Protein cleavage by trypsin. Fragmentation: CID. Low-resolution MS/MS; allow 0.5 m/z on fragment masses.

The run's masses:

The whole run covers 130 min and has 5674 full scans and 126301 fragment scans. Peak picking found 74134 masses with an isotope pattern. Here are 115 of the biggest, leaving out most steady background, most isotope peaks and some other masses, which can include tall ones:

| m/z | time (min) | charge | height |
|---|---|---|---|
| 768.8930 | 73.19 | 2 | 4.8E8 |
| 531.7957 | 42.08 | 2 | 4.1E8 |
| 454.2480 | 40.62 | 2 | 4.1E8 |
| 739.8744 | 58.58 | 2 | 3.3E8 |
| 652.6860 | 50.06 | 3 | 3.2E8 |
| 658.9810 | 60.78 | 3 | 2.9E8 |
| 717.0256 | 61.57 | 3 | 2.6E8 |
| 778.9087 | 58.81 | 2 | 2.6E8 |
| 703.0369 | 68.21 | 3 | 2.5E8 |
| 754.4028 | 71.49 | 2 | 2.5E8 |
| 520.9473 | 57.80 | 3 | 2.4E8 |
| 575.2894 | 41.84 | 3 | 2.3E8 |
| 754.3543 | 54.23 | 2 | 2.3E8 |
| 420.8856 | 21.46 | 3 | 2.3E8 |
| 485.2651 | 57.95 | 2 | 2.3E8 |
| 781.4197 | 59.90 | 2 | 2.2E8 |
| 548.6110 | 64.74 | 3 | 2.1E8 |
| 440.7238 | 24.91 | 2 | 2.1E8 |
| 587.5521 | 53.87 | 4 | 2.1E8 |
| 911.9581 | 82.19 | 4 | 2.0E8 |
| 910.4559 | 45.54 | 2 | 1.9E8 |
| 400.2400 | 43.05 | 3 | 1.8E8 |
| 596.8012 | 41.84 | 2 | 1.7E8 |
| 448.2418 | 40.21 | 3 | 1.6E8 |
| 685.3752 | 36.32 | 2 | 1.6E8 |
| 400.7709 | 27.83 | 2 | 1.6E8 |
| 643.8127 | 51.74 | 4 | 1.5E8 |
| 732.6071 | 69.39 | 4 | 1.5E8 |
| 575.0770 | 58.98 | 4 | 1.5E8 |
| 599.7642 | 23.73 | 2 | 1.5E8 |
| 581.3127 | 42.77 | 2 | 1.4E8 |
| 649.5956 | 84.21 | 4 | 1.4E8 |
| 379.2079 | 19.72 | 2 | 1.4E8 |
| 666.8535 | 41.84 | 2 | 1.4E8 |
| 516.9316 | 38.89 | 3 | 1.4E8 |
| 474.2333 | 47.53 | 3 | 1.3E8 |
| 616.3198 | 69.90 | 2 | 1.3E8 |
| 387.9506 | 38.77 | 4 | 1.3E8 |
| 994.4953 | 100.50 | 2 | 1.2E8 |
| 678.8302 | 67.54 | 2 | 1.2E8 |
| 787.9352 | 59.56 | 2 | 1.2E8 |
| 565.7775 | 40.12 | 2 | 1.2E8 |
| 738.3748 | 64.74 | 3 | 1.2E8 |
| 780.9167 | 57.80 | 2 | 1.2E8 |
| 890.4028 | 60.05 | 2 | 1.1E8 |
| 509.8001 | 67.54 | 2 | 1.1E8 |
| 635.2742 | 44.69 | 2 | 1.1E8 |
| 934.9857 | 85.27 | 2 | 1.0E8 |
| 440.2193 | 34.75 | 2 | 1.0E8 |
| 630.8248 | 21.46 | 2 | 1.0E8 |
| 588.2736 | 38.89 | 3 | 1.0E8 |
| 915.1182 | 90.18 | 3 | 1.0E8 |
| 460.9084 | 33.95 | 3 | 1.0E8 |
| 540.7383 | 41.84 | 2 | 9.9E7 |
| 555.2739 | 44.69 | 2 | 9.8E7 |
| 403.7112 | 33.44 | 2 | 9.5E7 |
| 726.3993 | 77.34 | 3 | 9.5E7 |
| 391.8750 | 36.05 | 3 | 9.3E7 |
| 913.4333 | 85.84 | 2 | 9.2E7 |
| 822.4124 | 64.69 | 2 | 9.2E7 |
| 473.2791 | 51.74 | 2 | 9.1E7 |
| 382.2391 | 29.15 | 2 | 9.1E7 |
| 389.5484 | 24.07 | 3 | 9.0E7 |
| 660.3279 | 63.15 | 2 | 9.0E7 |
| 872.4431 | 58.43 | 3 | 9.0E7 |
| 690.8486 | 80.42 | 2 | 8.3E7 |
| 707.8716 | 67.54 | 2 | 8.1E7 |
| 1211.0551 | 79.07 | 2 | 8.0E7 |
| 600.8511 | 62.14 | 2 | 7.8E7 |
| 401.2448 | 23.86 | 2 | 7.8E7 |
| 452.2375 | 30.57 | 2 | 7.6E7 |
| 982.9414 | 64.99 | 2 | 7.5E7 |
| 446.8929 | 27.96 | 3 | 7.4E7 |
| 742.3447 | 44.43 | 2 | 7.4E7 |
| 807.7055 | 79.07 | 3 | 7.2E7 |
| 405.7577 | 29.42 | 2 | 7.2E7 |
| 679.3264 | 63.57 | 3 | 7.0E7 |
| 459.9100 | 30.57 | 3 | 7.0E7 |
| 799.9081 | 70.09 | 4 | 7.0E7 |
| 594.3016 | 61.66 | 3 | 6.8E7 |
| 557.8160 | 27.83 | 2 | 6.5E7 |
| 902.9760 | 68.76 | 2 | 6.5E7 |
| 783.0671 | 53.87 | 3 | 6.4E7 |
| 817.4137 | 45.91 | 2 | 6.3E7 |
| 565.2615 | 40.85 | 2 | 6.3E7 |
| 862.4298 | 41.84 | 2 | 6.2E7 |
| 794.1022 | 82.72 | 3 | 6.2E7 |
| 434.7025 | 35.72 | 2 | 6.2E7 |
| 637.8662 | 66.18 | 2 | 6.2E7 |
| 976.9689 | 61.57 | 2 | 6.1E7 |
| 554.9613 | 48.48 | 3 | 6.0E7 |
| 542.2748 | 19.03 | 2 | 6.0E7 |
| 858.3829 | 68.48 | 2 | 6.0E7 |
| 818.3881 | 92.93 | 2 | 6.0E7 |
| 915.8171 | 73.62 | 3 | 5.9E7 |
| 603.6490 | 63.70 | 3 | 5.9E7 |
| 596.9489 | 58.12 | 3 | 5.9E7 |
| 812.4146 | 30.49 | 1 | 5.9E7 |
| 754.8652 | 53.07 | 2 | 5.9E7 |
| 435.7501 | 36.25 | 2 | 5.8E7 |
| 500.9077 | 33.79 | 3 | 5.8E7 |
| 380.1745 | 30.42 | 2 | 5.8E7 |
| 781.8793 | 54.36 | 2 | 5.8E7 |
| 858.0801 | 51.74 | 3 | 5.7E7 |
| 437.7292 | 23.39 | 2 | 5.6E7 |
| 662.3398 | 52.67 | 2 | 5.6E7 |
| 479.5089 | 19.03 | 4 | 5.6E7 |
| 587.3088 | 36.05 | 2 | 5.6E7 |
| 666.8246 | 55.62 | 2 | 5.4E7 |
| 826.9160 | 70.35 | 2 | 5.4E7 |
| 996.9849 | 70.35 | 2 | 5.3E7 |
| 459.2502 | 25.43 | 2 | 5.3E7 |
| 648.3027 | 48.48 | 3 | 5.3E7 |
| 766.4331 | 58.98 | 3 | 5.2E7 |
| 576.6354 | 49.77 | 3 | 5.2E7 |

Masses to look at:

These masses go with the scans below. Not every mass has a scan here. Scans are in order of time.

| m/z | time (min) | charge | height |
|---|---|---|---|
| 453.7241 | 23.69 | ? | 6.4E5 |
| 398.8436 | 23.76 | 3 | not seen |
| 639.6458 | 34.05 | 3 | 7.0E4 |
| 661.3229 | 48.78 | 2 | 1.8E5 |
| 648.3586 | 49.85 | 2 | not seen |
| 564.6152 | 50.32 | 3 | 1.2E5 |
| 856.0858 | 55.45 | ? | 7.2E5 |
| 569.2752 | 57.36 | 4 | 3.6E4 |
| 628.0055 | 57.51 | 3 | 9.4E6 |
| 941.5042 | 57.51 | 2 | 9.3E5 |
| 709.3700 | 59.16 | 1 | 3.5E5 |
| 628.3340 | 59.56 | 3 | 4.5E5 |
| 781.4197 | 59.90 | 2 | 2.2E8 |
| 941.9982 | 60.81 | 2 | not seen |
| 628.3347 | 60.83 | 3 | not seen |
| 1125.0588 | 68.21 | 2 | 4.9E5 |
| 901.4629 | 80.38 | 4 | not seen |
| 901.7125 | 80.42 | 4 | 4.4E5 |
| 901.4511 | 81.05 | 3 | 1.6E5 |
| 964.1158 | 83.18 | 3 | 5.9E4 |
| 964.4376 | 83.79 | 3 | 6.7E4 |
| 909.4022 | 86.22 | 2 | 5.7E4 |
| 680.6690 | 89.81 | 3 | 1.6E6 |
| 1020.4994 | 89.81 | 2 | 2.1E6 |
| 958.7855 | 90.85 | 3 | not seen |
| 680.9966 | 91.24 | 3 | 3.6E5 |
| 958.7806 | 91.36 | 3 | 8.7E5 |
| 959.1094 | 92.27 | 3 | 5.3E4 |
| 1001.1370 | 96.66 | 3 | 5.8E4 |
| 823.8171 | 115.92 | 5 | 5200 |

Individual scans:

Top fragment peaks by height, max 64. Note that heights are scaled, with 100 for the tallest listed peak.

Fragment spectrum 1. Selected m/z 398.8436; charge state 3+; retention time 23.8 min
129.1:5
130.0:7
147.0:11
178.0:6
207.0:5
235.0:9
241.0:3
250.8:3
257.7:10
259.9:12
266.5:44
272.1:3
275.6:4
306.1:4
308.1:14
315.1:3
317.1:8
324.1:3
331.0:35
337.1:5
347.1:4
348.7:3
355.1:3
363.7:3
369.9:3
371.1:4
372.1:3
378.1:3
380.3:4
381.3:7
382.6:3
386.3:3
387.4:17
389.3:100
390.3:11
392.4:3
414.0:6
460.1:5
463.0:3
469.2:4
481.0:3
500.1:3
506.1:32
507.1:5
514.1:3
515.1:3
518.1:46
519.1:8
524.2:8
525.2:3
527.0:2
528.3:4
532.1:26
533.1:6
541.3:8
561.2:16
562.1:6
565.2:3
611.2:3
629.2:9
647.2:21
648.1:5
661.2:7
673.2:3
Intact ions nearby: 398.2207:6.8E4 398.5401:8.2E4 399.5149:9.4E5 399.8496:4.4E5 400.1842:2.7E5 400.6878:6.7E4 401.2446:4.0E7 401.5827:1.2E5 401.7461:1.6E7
Identified fragments:
- 147.0: y1
- 259.9: b4++
- 389.3: y3
- 390.3: y3 isotope
- 518.1: b4
- 519.1: b4 isotope
Proposed peptide: EQMEC[Carbamidomethyl]QLEK
Estimated probability: 85%

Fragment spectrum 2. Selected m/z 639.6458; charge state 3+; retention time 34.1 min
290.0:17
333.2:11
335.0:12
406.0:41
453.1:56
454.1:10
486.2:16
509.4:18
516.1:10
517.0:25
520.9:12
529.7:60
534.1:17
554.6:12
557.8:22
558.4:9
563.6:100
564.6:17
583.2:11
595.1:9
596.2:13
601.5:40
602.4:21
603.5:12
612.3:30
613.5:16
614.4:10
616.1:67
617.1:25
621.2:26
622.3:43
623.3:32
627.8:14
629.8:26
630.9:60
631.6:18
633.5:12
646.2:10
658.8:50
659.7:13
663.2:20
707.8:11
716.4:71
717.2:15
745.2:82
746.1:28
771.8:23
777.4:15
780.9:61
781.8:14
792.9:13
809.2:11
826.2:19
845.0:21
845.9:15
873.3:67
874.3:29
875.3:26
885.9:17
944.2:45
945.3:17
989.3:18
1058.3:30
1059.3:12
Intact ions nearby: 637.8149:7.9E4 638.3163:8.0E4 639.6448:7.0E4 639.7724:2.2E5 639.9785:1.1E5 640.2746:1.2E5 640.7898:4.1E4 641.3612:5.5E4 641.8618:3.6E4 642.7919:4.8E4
Identified fragments:
- 333.2: y3
- 486.2: b4 or b13+++
- 509.4: y9++
- 583.2: b5-H2O
- 601.5: b5
- 658.8: y12++
- 716.4: y13++
- 780.9: y14++
- 792.9: b14++
- 845.0: y15++
- 885.9: b16++
Proposed peptide: LDKEN[Deamidated]AIDRAEQAEADK
Estimated probability: 50%
Not ruled out: LDKEN[Deamidated]ALDRAEQAEADK, probability 50%
The I/L forms fit the peaks equally well.

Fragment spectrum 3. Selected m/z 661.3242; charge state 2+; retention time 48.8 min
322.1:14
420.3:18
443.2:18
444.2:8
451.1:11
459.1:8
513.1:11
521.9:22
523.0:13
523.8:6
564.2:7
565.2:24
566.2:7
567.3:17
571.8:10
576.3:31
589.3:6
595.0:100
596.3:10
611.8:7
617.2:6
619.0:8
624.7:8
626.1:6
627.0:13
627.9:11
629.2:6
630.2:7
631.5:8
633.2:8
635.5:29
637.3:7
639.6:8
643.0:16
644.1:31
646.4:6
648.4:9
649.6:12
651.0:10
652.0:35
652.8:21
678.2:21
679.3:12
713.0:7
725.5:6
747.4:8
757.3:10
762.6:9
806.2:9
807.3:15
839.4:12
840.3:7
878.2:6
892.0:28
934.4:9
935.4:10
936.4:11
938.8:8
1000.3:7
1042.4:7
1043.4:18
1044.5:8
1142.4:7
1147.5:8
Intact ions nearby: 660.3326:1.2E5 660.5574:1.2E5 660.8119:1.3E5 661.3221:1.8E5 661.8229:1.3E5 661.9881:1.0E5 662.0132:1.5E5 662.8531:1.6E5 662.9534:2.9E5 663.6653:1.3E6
Identified fragments: nothing assigned
Proposed peptide: none found

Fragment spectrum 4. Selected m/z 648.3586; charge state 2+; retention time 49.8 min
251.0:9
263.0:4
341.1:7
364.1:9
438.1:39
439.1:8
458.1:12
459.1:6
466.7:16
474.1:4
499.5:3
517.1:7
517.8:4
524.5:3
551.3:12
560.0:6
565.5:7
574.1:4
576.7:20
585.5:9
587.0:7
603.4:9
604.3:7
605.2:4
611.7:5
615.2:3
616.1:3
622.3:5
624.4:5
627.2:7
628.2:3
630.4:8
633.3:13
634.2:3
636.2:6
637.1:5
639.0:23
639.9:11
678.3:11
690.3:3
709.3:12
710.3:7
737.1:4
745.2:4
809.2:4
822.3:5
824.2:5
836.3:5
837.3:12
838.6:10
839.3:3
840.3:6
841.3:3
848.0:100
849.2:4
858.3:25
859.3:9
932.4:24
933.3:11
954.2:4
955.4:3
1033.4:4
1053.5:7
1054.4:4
Identified fragments:
- 341.1: y3
- 438.1: y4
- 439.1: y4 isotope
- 466.7: y9-H2O++
- 474.1: b4
- 551.3: y5
- 587.0: b5
- 622.3: y6
- 639.0: p-H2O++
- 709.3: y7
- 710.3: y7 isotope
- 745.2: b7
- 822.3: y8
- 840.3: b8-H2O
- 858.3: b8
- 859.3: b8 isotope
- 932.4: y9-H2O
- 933.3: y9-H2O isotope
- 1053.5: y10
- 1054.4: y10 isotope
Proposed peptide: LECQISAIPPPK
Estimated probability: 90%

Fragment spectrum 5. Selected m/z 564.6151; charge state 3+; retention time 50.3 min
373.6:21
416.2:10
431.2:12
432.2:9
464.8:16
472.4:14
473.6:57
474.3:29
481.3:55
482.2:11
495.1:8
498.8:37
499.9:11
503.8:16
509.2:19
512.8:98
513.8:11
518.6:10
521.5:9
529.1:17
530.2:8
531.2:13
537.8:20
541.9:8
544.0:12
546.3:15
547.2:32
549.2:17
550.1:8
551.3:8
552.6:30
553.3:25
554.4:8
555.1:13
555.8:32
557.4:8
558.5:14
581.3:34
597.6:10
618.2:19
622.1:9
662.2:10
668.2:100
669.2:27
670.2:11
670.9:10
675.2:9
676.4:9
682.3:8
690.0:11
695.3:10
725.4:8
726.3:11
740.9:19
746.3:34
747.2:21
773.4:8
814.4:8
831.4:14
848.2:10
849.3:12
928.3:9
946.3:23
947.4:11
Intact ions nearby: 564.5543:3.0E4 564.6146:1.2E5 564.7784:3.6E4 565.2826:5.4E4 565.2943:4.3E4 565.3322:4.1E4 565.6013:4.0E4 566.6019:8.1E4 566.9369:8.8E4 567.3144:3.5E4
Identified fragments:
- 373.6: b8++
- 431.2: b9++
- 473.6: y8++
- 509.2: y9++
- 512.8: b10++
- 537.8: y10++
- 547.2: b11-H2O++
- 581.3: y5
- 618.2: b6
- 668.2: y6
- 669.2: y6 isotope
- 675.2: b7
- 746.3: b8
- 747.2: b8 isotope
- 773.4: b15++ or y15-H2O++
- 831.4: y7
- 946.3: y8
- 947.4: y8 isotope
Proposed peptide: KALSSMGAN[Deamidated]YSSYLAK
Estimated probability: 98%

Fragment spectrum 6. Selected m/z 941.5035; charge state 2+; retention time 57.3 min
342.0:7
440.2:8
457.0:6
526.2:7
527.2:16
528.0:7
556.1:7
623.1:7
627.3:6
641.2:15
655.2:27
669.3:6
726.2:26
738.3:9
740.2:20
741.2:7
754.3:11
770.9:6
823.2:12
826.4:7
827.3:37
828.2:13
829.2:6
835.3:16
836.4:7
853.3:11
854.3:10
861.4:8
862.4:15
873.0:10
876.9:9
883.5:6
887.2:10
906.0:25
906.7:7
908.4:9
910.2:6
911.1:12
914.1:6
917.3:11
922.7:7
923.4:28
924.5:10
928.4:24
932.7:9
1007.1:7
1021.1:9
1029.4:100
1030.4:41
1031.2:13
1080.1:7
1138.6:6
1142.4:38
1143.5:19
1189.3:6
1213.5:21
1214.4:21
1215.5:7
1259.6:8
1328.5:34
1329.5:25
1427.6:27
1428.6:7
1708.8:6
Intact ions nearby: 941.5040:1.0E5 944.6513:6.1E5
Identified fragments:
- 342.0: b3
- 440.2: y3
- 526.2: a5
- 527.2: y4
- 528.0: y4 isotope
- 641.2: a6
- 655.2: y5
- 669.3: b6
- 726.2: y6
- 740.2: b7
- 741.2: b7 isotope
- 770.9: y14++
- 826.4: y15-H2O++
- 827.3: y7
- 828.2: y7 isotope
- 835.3: b8-H2O or y15++
- 853.3: b8
- 928.4: y8
- 932.7: p-H2O++
- 1029.4: y9
- 1030.4: y9 isotope
- 1138.6: b11-H2O
- 1142.4: y10
- 1143.5: y10 isotope
- 1213.5: y11
- 1328.5: y12
- 1329.5: y12 isotope
- 1427.6: y13
- 1428.6: y13 isotope
Proposed peptide: IVEIVDAITTTAQSHQR
Estimated probability: 99%

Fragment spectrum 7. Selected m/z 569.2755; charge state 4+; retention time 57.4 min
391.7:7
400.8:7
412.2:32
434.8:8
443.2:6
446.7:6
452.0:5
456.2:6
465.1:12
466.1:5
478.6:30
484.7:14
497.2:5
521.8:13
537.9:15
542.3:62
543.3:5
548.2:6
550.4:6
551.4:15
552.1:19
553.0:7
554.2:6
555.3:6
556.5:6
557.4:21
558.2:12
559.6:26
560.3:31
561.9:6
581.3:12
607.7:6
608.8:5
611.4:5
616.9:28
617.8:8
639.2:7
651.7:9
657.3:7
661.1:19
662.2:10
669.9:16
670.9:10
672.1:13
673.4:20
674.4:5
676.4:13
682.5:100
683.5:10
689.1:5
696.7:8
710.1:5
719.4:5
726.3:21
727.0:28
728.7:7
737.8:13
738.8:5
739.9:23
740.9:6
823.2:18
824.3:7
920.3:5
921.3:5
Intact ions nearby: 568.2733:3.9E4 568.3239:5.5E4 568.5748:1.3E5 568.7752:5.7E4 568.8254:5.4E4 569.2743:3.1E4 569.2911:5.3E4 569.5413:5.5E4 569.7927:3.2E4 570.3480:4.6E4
Identified fragments:
- 465.1: b8++
- 521.8: b9++
- 557.4: b10++
- 581.3: y9++
- 616.9: y10++
- 673.4: y11++
- 737.8: y12++
Proposed peptide: QREGEAEELATELREDGWR
Estimated probability: 99%

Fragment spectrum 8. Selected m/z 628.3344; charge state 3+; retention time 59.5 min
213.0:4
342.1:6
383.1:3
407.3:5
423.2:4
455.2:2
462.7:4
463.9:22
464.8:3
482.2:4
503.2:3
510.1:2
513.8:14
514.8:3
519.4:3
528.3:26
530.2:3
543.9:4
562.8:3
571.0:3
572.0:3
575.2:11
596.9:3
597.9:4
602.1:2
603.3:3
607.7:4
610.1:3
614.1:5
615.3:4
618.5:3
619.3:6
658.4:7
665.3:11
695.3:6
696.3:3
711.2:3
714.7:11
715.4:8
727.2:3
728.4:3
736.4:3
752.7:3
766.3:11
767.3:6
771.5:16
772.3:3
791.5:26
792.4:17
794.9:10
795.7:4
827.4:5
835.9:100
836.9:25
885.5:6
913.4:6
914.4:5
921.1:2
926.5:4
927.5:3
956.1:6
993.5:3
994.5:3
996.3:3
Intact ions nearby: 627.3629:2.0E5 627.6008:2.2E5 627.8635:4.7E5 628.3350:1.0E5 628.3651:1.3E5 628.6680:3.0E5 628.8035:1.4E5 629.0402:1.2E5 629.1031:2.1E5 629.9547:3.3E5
Identified fragments:
- 213.0: b2
- 342.1: b3
- 455.2: b4
- 528.3: y4
- 665.3: y12++
- 714.7: y13++
- 727.2: y6
- 771.5: y14++
- 835.9: y15++
- 885.5: y16++
Proposed peptide: IVEIVDAITTTAQSHQ[Deamidated]R
Estimated probability: 75%
Not ruled out: IVEIVDAITTTAQ[Deamidated]SHQR, probability 15%
The site of the modification is ambiguous.

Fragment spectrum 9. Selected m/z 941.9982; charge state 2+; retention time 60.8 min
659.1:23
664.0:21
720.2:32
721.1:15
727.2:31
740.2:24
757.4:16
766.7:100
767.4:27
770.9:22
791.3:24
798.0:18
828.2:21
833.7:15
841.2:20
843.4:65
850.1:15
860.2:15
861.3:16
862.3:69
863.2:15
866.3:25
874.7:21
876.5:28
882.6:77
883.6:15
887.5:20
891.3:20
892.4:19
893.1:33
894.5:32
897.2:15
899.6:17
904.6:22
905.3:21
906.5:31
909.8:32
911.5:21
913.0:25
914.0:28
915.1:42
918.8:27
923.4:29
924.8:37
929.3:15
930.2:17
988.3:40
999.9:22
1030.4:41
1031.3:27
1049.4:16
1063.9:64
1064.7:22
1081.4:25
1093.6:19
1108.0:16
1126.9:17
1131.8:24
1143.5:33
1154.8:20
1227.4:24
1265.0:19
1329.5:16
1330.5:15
Identified fragments:
- 727.2: y6
- 740.2: b7
- 828.2: y7
- 929.3: y8
- 1030.4: y9
- 1031.3: y9 isotope
- 1143.5: y10
- 1227.4: b12
- 1329.5: y12
- 1330.5: y12 isotope
Proposed peptide: IVEIVDAITTTAQSHQ[Deamidated]R
Estimated probability: 25%
Not ruled out: IVEIVDAITTTAQ[Deamidated]SHQR, probability 20%
The site of the modification is ambiguous.

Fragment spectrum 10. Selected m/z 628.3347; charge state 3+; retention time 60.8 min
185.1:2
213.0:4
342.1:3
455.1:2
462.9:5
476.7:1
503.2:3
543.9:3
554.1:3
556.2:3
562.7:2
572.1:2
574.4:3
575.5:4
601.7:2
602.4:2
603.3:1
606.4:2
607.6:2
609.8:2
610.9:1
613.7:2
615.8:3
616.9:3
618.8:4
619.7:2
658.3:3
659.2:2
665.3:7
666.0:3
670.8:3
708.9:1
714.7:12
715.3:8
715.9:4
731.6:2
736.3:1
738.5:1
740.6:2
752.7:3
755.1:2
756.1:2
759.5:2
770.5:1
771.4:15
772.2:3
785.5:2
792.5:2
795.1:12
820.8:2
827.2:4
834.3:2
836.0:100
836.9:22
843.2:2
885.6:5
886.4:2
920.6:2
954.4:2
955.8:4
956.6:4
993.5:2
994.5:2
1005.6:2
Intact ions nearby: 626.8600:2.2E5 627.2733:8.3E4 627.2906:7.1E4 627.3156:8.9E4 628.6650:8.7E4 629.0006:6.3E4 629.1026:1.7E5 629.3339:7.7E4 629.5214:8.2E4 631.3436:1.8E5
Identified fragments:
- 185.1: a2
- 213.0: b2
- 342.1: b3
- 455.1: b4
- 665.3: y12++
- 714.7: y13++
- 771.4: y14++
- 836.0: y15++
- 885.6: y16++
- 954.4: b9
Proposed peptide: IVEIVDAITTTAQSHQ[Deamidated]R
Estimated probability: 45%
Not ruled out: IVEIVDAITTTAQ[Deamidated]SHQR, probability 45%
The site of the modification is ambiguous.

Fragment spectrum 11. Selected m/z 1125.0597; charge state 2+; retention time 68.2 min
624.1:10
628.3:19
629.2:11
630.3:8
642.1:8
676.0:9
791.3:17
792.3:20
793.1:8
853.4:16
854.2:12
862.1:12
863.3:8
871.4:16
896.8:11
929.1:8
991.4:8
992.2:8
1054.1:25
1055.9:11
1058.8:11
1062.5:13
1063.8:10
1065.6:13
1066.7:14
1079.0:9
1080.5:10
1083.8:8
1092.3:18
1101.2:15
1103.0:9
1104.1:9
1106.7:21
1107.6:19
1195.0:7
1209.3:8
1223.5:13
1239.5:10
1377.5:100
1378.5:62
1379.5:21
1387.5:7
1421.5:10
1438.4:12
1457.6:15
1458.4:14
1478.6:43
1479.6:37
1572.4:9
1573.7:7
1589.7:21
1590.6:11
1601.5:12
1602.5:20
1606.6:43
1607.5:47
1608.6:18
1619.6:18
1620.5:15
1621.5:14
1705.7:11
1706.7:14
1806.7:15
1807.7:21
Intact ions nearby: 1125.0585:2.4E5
Identified fragments:
- 642.1: b6
- 853.4: b8-H2O or y16++
- 871.4: b8
- 991.4: y9
- 1062.5: y10
- 1209.3: y11
- 1239.5: b12-H2O
- 1377.5: y13
- 1378.5: y13 isotope
- 1478.6: y14
- 1479.6: y14 isotope
- 1606.6: y15
- 1607.5: y15 isotope
- 1705.7: y16
- 1706.7: y16 isotope
- 1806.7: y17
Proposed peptide: NDVITVQTPAFAESVTEGDVR isolated at M+1
Estimated probability: 90%

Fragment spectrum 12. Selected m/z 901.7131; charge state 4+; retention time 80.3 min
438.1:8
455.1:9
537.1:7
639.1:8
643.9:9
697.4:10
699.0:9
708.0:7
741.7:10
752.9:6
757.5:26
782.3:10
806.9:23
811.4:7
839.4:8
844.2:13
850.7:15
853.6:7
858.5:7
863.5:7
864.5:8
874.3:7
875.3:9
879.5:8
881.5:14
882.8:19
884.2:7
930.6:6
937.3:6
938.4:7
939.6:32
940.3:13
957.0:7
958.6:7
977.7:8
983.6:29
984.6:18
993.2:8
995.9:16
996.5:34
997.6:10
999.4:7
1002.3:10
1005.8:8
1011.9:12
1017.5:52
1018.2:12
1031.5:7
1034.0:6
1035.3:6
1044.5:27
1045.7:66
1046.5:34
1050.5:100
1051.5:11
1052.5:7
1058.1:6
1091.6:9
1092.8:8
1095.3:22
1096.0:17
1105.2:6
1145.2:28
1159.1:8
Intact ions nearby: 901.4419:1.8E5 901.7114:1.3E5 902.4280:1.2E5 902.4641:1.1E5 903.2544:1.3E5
Identified fragments:
- 455.1: b5
- 806.9: b16++ or y21+++
- 863.5: b17++
- 939.6: y16++
- 983.6: y26+++
- 995.9: y17++
- 1017.5: y27+++
- 1045.7: y18++
- 1050.5: y28+++
- 1058.1: b20++
- 1095.3: y19++
- 1145.2: y31+++
- 1159.1: y20++
Proposed peptide: AVGNIVTGTDEQTQVVLNC[Carbamidomethyl]DVLSHFPNLLSHPK isolated at M+1
Estimated probability: 90%

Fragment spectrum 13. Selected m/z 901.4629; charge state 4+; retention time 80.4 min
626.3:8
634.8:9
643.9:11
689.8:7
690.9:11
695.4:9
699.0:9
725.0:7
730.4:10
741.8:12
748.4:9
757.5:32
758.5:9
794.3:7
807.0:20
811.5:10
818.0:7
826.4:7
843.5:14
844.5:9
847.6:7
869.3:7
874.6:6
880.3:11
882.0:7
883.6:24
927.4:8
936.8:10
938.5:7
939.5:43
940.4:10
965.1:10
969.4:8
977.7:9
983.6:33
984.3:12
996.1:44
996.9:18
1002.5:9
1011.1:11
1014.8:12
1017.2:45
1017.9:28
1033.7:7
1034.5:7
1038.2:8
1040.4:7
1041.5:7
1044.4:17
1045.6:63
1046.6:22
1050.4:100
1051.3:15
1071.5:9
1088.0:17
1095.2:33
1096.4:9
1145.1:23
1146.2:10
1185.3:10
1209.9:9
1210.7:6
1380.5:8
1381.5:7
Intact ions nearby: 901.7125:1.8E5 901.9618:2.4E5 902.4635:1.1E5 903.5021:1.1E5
Identified fragments:
- 695.4: b8-NH3 or y12++
- 757.5: b15++
- 807.0: b16++ or y21+++
- 939.5: y16++
- 983.6: y26+++
- 996.1: y17++
- 1017.2: y27+++
- 1045.6: y18++
- 1050.4: y28+++
- 1088.0: y29+++
- 1095.2: y19++
- 1145.1: y31+++
- 1209.9: y21++
Proposed peptide: AVGNIVTGTDEQTQVVLNC[Carbamidomethyl]DVLSHFPNLLSHPK
Estimated probability: 90%

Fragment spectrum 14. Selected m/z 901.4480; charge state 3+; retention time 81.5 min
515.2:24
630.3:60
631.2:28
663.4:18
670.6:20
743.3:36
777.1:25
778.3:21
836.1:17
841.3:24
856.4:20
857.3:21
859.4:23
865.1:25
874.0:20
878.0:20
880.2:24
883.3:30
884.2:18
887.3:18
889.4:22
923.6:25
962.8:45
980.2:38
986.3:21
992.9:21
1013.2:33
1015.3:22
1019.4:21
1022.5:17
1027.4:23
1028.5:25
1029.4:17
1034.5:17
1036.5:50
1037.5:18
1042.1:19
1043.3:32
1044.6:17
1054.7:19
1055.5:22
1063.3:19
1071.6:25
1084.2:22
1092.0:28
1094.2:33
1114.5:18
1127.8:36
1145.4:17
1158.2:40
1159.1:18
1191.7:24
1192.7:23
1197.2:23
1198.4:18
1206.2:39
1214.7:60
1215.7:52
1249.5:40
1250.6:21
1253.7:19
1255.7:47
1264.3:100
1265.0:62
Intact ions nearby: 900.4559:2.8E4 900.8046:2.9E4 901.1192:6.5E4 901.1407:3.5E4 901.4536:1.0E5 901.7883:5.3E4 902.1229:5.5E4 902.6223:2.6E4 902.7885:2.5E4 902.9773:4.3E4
Identified fragments:
- 515.2: y4
- 630.3: y5
- 631.2: y5 isotope
- 743.3: y6
- 856.4: y7
- 859.4: b15++
- 923.6: b16++
- 980.2: b17++
- 1036.5: b18++
- 1043.3: b9
- 1094.2: b19++
- 1158.2: b20++
- 1214.7: b21++
- 1264.3: b22++
Proposed peptide: LEDKDDLDVTELSN[Deamidated]EQLLDQLVR isolated at M+1
Estimated probability: 65%
Not ruled out: LEDKDDLDVTELSNEQ[Deamidated]LLDQLVR isolated at M+1, probability 10%; LEDKDDLDVTELSN[Deamidated]EQ[Deamidated]LLDQLVR, probability 5%
Deamidation and a 13C precursor both add about 1 Da.

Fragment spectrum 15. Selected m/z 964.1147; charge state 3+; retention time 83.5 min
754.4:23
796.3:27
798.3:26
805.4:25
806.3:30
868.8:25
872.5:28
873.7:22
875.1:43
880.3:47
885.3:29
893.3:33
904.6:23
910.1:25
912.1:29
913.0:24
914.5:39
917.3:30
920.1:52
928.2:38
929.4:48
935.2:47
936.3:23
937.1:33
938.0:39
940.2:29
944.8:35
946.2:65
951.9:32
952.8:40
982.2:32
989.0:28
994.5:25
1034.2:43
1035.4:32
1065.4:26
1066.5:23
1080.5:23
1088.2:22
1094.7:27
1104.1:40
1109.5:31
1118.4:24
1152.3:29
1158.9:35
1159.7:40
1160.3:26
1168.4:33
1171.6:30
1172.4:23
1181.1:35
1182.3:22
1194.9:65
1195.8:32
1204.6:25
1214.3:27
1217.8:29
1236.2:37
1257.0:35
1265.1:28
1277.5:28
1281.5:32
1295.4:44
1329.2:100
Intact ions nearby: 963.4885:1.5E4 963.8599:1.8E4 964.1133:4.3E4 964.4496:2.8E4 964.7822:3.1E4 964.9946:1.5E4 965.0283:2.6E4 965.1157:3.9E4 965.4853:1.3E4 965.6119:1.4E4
Identified fragments:
- 798.3: b12++
- 805.4: y13++
- 806.3: y7
- 917.3: y8-H2O
- 935.2: y8
- 936.3: y8 isotope
- 1034.2: y9
- 1035.4: y9 isotope
- 1168.4: b9
- 1171.6: b18++
- 1236.2: b19++
- 1281.5: b10
- 1295.4: y11
- 1329.2: b21++
Proposed peptide: IM[Oxidation]KPQDFEYIWQNFVEQEEGESK
Estimated probability: 90%

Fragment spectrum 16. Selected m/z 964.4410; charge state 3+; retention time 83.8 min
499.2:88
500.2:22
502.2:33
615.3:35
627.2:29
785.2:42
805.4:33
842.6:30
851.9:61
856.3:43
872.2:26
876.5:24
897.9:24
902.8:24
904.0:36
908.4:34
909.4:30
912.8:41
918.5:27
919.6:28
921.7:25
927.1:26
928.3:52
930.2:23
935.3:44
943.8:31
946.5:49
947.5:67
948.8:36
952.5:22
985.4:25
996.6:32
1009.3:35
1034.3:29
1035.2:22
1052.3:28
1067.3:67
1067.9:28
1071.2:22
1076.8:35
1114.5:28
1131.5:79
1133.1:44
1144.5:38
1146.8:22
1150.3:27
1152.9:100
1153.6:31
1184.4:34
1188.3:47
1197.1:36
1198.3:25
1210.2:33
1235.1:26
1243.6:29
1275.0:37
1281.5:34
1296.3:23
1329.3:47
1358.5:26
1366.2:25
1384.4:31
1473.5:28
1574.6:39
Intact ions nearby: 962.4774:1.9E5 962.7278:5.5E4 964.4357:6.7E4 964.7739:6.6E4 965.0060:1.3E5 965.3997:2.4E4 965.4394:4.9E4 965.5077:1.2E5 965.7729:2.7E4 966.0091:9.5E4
Identified fragments:
- 856.3: b13++
- 876.5: b7
- 918.5: y8-NH3
- 927.1: y22+++
- 935.3: y8
- 943.8: y15++
- 1034.3: y9
- 1035.2: y9 isotope
- 1281.5: b10
Proposed peptide: IM[Oxidation]KPQDFEYIWQN[Deamidated]FVEQEEGESK
Estimated probability: 45%
Not ruled out: IM[Oxidation]KPQDFEYIWQ[Deamidated]NFVEQEEGESK, probability 10%; IMKP[Oxidation]QDFEYIWQN[Deamidated]FVEQEEGESK, probability 10%
The site of the modification is ambiguous.

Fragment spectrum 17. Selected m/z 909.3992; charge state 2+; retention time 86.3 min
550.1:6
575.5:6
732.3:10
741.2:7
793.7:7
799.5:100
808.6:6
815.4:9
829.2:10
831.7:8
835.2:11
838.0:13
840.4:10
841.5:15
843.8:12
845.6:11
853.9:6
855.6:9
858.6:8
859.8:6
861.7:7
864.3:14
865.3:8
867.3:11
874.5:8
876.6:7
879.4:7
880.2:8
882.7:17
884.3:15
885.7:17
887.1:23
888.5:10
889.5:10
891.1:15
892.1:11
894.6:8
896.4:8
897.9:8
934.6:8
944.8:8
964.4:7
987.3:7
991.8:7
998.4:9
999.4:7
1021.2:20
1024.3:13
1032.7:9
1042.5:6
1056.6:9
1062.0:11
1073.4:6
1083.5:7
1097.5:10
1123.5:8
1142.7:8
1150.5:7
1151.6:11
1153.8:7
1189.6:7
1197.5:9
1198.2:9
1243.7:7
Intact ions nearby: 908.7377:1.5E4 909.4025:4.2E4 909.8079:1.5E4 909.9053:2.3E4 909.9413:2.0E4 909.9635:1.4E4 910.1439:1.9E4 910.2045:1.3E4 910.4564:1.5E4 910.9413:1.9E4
Identified fragments:
- 550.1: y4
- 799.5: y12++
- 864.3: y6
- 865.3: y6 isotope
- 1024.3: y7
- 1123.5: y8
Proposed peptide: GYPFN[Deamidated]DVC[Carbamidomethyl]QWFIDR
Estimated probability: 60%

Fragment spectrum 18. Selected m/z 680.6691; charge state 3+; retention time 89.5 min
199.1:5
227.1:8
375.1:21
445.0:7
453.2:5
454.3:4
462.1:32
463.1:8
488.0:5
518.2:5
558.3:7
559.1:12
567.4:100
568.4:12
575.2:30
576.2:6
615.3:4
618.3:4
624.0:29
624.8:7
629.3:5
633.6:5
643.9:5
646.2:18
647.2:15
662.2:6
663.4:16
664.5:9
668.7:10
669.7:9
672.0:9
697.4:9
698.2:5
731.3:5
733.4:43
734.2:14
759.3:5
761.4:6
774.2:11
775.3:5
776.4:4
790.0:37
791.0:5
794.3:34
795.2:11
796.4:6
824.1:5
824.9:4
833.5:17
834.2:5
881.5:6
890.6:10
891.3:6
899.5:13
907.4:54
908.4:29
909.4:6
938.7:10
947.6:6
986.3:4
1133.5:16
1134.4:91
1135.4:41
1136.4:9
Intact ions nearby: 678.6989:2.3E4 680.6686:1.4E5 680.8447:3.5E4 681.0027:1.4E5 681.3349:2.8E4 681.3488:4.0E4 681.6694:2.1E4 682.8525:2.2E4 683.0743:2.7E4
Identified fragments:
- 375.1: y3
- 453.2: y8++
- 462.1: y4
- 463.1: y4 isotope
- 567.4: y10++
- 575.2: y5
- 576.2: y5 isotope
- 624.0: y11++
- 633.6: b10++
- 646.2: y6
- 697.4: y12++
- 733.4: b12++
- 761.4: y13++
- 774.2: y7
- 775.3: y7 isotope
- 790.0: b13++
- 794.3: b6
- 795.2: b6 isotope
- 833.5: b14++
- 890.6: b15++ or y15-H2O++
- 899.5: y15++
- 907.4: b7
- 908.4: b7 isotope
- 947.6: b16++
- 1133.5: y10
Proposed peptide: IEFEQFLPMMQAISNNK
Estimated probability: 99%

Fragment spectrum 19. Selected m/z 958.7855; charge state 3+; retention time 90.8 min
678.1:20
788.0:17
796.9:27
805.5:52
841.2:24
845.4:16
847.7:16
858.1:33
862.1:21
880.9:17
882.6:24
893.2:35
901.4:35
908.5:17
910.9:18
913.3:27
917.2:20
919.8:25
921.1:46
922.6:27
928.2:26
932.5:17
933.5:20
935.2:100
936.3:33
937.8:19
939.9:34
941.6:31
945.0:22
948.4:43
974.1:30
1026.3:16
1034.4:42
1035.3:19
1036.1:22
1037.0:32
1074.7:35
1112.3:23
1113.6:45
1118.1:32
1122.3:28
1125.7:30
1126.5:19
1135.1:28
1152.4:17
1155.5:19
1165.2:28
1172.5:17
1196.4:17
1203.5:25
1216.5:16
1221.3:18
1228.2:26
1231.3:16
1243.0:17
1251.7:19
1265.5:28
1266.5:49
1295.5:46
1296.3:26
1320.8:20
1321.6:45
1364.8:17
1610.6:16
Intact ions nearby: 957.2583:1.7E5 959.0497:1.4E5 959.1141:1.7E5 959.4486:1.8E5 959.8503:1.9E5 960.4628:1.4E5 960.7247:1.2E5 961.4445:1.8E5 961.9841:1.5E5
Relative to scan 15, the neutral mass is about 15.99 Da lighter. The peaks in common include scan 15's y8, y9, y11 and y13++. Shifted by that mass, divided by the ion's charge: scan 15's b9 to 1152.4, b10 to 1265.5, b19++ to 1228.2, b21++ to 1321.6.
Identified fragments:
- 678.1: y6
- 805.5: y13++
- 847.7: b13++
- 862.1: y14++
- 917.2: y8-H2O
- 921.1: b14++ or y22+++
- 935.2: y8
- 936.3: y8 isotope
- 1034.4: y9
- 1035.3: y9 isotope
- 1152.4: b9
- 1203.5: y19++
- 1228.2: b19++
- 1251.7: y20++
- 1265.5: b10
- 1295.5: y11
- 1296.3: y11 isotope
- 1321.6: b21++
- 1364.8: b22++
Proposed peptide: IMKPQDFEYIWQNFVEQEEGESK
Estimated probability: 99%

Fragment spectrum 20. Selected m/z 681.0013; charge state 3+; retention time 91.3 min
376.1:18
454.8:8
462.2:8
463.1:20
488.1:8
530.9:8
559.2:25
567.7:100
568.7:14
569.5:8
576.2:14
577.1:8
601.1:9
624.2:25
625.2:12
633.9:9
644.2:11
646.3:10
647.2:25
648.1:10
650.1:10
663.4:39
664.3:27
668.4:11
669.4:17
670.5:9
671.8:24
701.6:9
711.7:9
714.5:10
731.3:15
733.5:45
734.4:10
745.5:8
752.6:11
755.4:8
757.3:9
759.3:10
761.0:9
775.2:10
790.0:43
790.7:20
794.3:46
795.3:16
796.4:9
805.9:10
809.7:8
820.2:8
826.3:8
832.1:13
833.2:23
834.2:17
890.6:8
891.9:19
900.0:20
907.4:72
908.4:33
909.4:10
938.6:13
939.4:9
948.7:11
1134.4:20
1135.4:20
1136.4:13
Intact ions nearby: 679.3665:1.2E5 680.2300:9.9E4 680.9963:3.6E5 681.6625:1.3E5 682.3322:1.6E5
Relative to scan 18, this peptide measures about 1.00 Da heavier. Recurring here: scan 18's b6, b7, b10++, b12++, b13++, y10++ and y11++.
Identified fragments:
- 376.1: y3
- 463.1: y4
- 567.7: y10++
- 576.2: y5
- 624.2: y11++
- 633.9: b10++
- 647.2: y6 or b5
- 733.5: b12++
- 757.3: y7-H2O
- 790.0: b13++
- 794.3: b6
- 795.3: b6 isotope
- 826.3: y14++
- 890.6: b15++
- 900.0: y15++
- 907.4: b7
- 908.4: b7 isotope
- 1134.4: y10
Proposed peptide: IEFEQFLPMMQAISNN[Deamidated]K
Estimated probability: 50%
Not ruled out: IEFEQFLPMMQAISN[Deamidated]NK, probability 40%
The site of the modification is ambiguous.

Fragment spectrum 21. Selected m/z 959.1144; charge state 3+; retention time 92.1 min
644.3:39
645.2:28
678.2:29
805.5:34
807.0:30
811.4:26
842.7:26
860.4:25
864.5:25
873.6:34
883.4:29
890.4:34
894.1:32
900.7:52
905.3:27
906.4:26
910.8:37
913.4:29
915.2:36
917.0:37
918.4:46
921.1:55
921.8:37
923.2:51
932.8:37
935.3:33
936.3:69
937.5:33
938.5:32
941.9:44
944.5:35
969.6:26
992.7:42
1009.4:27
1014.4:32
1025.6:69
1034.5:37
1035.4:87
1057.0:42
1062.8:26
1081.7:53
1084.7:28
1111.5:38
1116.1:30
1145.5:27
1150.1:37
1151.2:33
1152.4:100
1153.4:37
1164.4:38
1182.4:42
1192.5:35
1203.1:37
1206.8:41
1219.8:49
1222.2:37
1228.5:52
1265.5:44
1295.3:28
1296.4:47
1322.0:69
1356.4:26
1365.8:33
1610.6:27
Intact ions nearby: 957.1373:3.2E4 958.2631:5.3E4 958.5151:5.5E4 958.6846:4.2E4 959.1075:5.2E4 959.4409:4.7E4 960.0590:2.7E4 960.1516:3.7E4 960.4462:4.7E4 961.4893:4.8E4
Identified fragments:
- 678.2: y6
- 805.5: y13++
- 860.4: b7
- 921.1: b14++
- 935.3: y8
- 1034.5: y9
- 1035.4: b16++
- 1081.7: y17++
- 1152.4: b9
- 1153.4: b9 isotope
- 1203.1: y19++
- 1228.5: b19++
- 1265.5: b10
Proposed peptide: IMKPQDFEYIWQNFVEQEEGESK isolated at M+1
Estimated probability: 65%
Not ruled out: IMKPQDFEYIWQNFVEQ[Deamidated]EEGESK, probability 20%
Deamidation and a 13C precursor both add about 1 Da.

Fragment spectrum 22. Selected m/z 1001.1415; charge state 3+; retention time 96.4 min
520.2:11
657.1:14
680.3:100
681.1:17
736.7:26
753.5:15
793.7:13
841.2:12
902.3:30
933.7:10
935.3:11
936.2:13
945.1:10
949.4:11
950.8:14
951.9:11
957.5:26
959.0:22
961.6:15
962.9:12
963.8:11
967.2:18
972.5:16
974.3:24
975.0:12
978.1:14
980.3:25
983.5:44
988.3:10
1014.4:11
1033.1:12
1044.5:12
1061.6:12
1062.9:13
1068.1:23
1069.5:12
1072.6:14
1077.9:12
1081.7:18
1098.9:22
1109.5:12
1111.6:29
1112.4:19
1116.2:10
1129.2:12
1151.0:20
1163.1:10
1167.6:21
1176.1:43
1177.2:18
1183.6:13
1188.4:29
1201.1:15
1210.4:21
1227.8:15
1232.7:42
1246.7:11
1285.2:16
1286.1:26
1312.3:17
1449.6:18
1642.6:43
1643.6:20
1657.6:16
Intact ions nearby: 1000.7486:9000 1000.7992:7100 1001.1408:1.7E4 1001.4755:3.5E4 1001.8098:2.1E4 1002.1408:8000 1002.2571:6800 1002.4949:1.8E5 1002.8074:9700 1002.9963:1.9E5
Identified fragments:
- 680.3: y11++
- 902.3: y15++
- 959.0: y16++
- 1068.1: y18++
- 1111.6: y19++
- 1129.2: b20++
- 1176.1: y20++
- 1232.7: y21++
- 1642.6: b15
- 1643.6: b15 isotope
Proposed peptide: [Gln->pyro-Glu]-QIISILESMSNDTNLPDQC[Carbamidomethyl]NSFLHNK
Estimated probability: 90%

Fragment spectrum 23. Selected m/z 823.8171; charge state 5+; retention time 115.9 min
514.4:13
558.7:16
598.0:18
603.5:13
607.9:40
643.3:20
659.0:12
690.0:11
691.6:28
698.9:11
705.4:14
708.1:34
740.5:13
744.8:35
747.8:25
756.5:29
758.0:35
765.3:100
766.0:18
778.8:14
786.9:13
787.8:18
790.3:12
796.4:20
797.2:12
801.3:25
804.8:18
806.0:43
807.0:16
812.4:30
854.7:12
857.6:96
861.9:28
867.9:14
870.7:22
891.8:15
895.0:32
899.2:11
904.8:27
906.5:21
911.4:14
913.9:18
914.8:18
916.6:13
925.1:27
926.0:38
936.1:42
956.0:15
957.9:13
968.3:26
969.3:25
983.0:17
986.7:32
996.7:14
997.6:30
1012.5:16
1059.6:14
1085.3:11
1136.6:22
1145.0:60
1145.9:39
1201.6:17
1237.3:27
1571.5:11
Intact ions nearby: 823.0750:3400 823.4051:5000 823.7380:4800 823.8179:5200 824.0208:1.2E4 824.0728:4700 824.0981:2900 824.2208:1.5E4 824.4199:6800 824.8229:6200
Identified fragments:
- 607.9: y11++
- 643.3: y12++
- 708.1: y13++
- 765.3: y14++
- 857.6: y16++
- 913.9: y17++
- 968.3: b9
- 986.7: b17++
- 1145.0: b20++
- 1201.6: b21++ or y22-H2O++
- 1237.3: b22++
Proposed peptide: LEEVSPDVVSQVLHYLYTSEIALDEASVQDLFAAAHR
Estimated probability: 90%

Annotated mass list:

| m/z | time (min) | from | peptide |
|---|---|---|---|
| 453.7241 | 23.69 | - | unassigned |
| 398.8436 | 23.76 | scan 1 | EQMEC[Carbamidomethyl]QLEK |
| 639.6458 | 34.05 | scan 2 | LDKEN[Deamidated]AIDRAEQAEADK (I or L uncertain) |
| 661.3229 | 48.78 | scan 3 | unassigned |
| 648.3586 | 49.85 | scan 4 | LECQISAIPPPK |
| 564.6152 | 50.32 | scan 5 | KALSSMGAN[Deamidated]YSSYLAK |
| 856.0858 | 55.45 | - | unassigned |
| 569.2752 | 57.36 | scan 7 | QREGEAEELATELREDGWR |
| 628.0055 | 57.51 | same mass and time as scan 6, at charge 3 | IVEIVDAITTTAQSHQR |
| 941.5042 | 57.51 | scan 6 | IVEIVDAITTTAQSHQR |
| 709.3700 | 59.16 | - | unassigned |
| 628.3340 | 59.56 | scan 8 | IVEIVDAITTTAQSHQ[Deamidated]R (site uncertain) |
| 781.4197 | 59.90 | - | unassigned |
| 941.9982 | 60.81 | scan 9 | IVEIVDAITTTAQSHQ[Deamidated]R (only a guess) |
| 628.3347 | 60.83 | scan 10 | IVEIVDAITTTAQSHQ[Deamidated]R (site uncertain) |
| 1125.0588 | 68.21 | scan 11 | NDVITVQTPAFAESVTEGDVR isolated at M+1 |
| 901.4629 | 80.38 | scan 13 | AVGNIVTGTDEQTQVVLNC[Carbamidomethyl]DVLSHFPNLLSHPK |
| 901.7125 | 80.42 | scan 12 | AVGNIVTGTDEQTQVVLNC[Carbamidomethyl]DVLSHFPNLLSHPK isolated at M+1 |
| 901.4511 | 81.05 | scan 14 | LEDKDDLDVTELSN[Deamidated]EQLLDQLVR isolated at M+1 (uncertain) |
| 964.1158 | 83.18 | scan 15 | IM[Oxidation]KPQDFEYIWQNFVEQEEGESK |
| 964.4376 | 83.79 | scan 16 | IM[Oxidation]KPQDFEYIWQN[Deamidated]FVEQEEGESK (only a guess) |
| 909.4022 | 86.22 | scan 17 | GYPFN[Deamidated]DVC[Carbamidomethyl]QWFIDR (uncertain) |
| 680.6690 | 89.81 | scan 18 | IEFEQFLPMMQAISNNK |
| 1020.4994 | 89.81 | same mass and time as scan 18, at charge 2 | IEFEQFLPMMQAISNNK |
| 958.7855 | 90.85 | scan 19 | IMKPQDFEYIWQNFVEQEEGESK |
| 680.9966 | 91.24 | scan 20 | IEFEQFLPMMQAISNN[Deamidated]K (site uncertain) |
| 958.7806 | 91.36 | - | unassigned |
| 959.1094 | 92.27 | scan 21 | IMKPQDFEYIWQNFVEQEEGESK isolated at M+1 (uncertain) |
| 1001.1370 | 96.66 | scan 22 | [Gln->pyro-Glu]-QIISILESMSNDTNLPDQC[Carbamidomethyl]NSFLHNK |
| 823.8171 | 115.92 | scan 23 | LEEVSPDVVSQVLHYLYTSEIALDEASVQDLFAAAHR |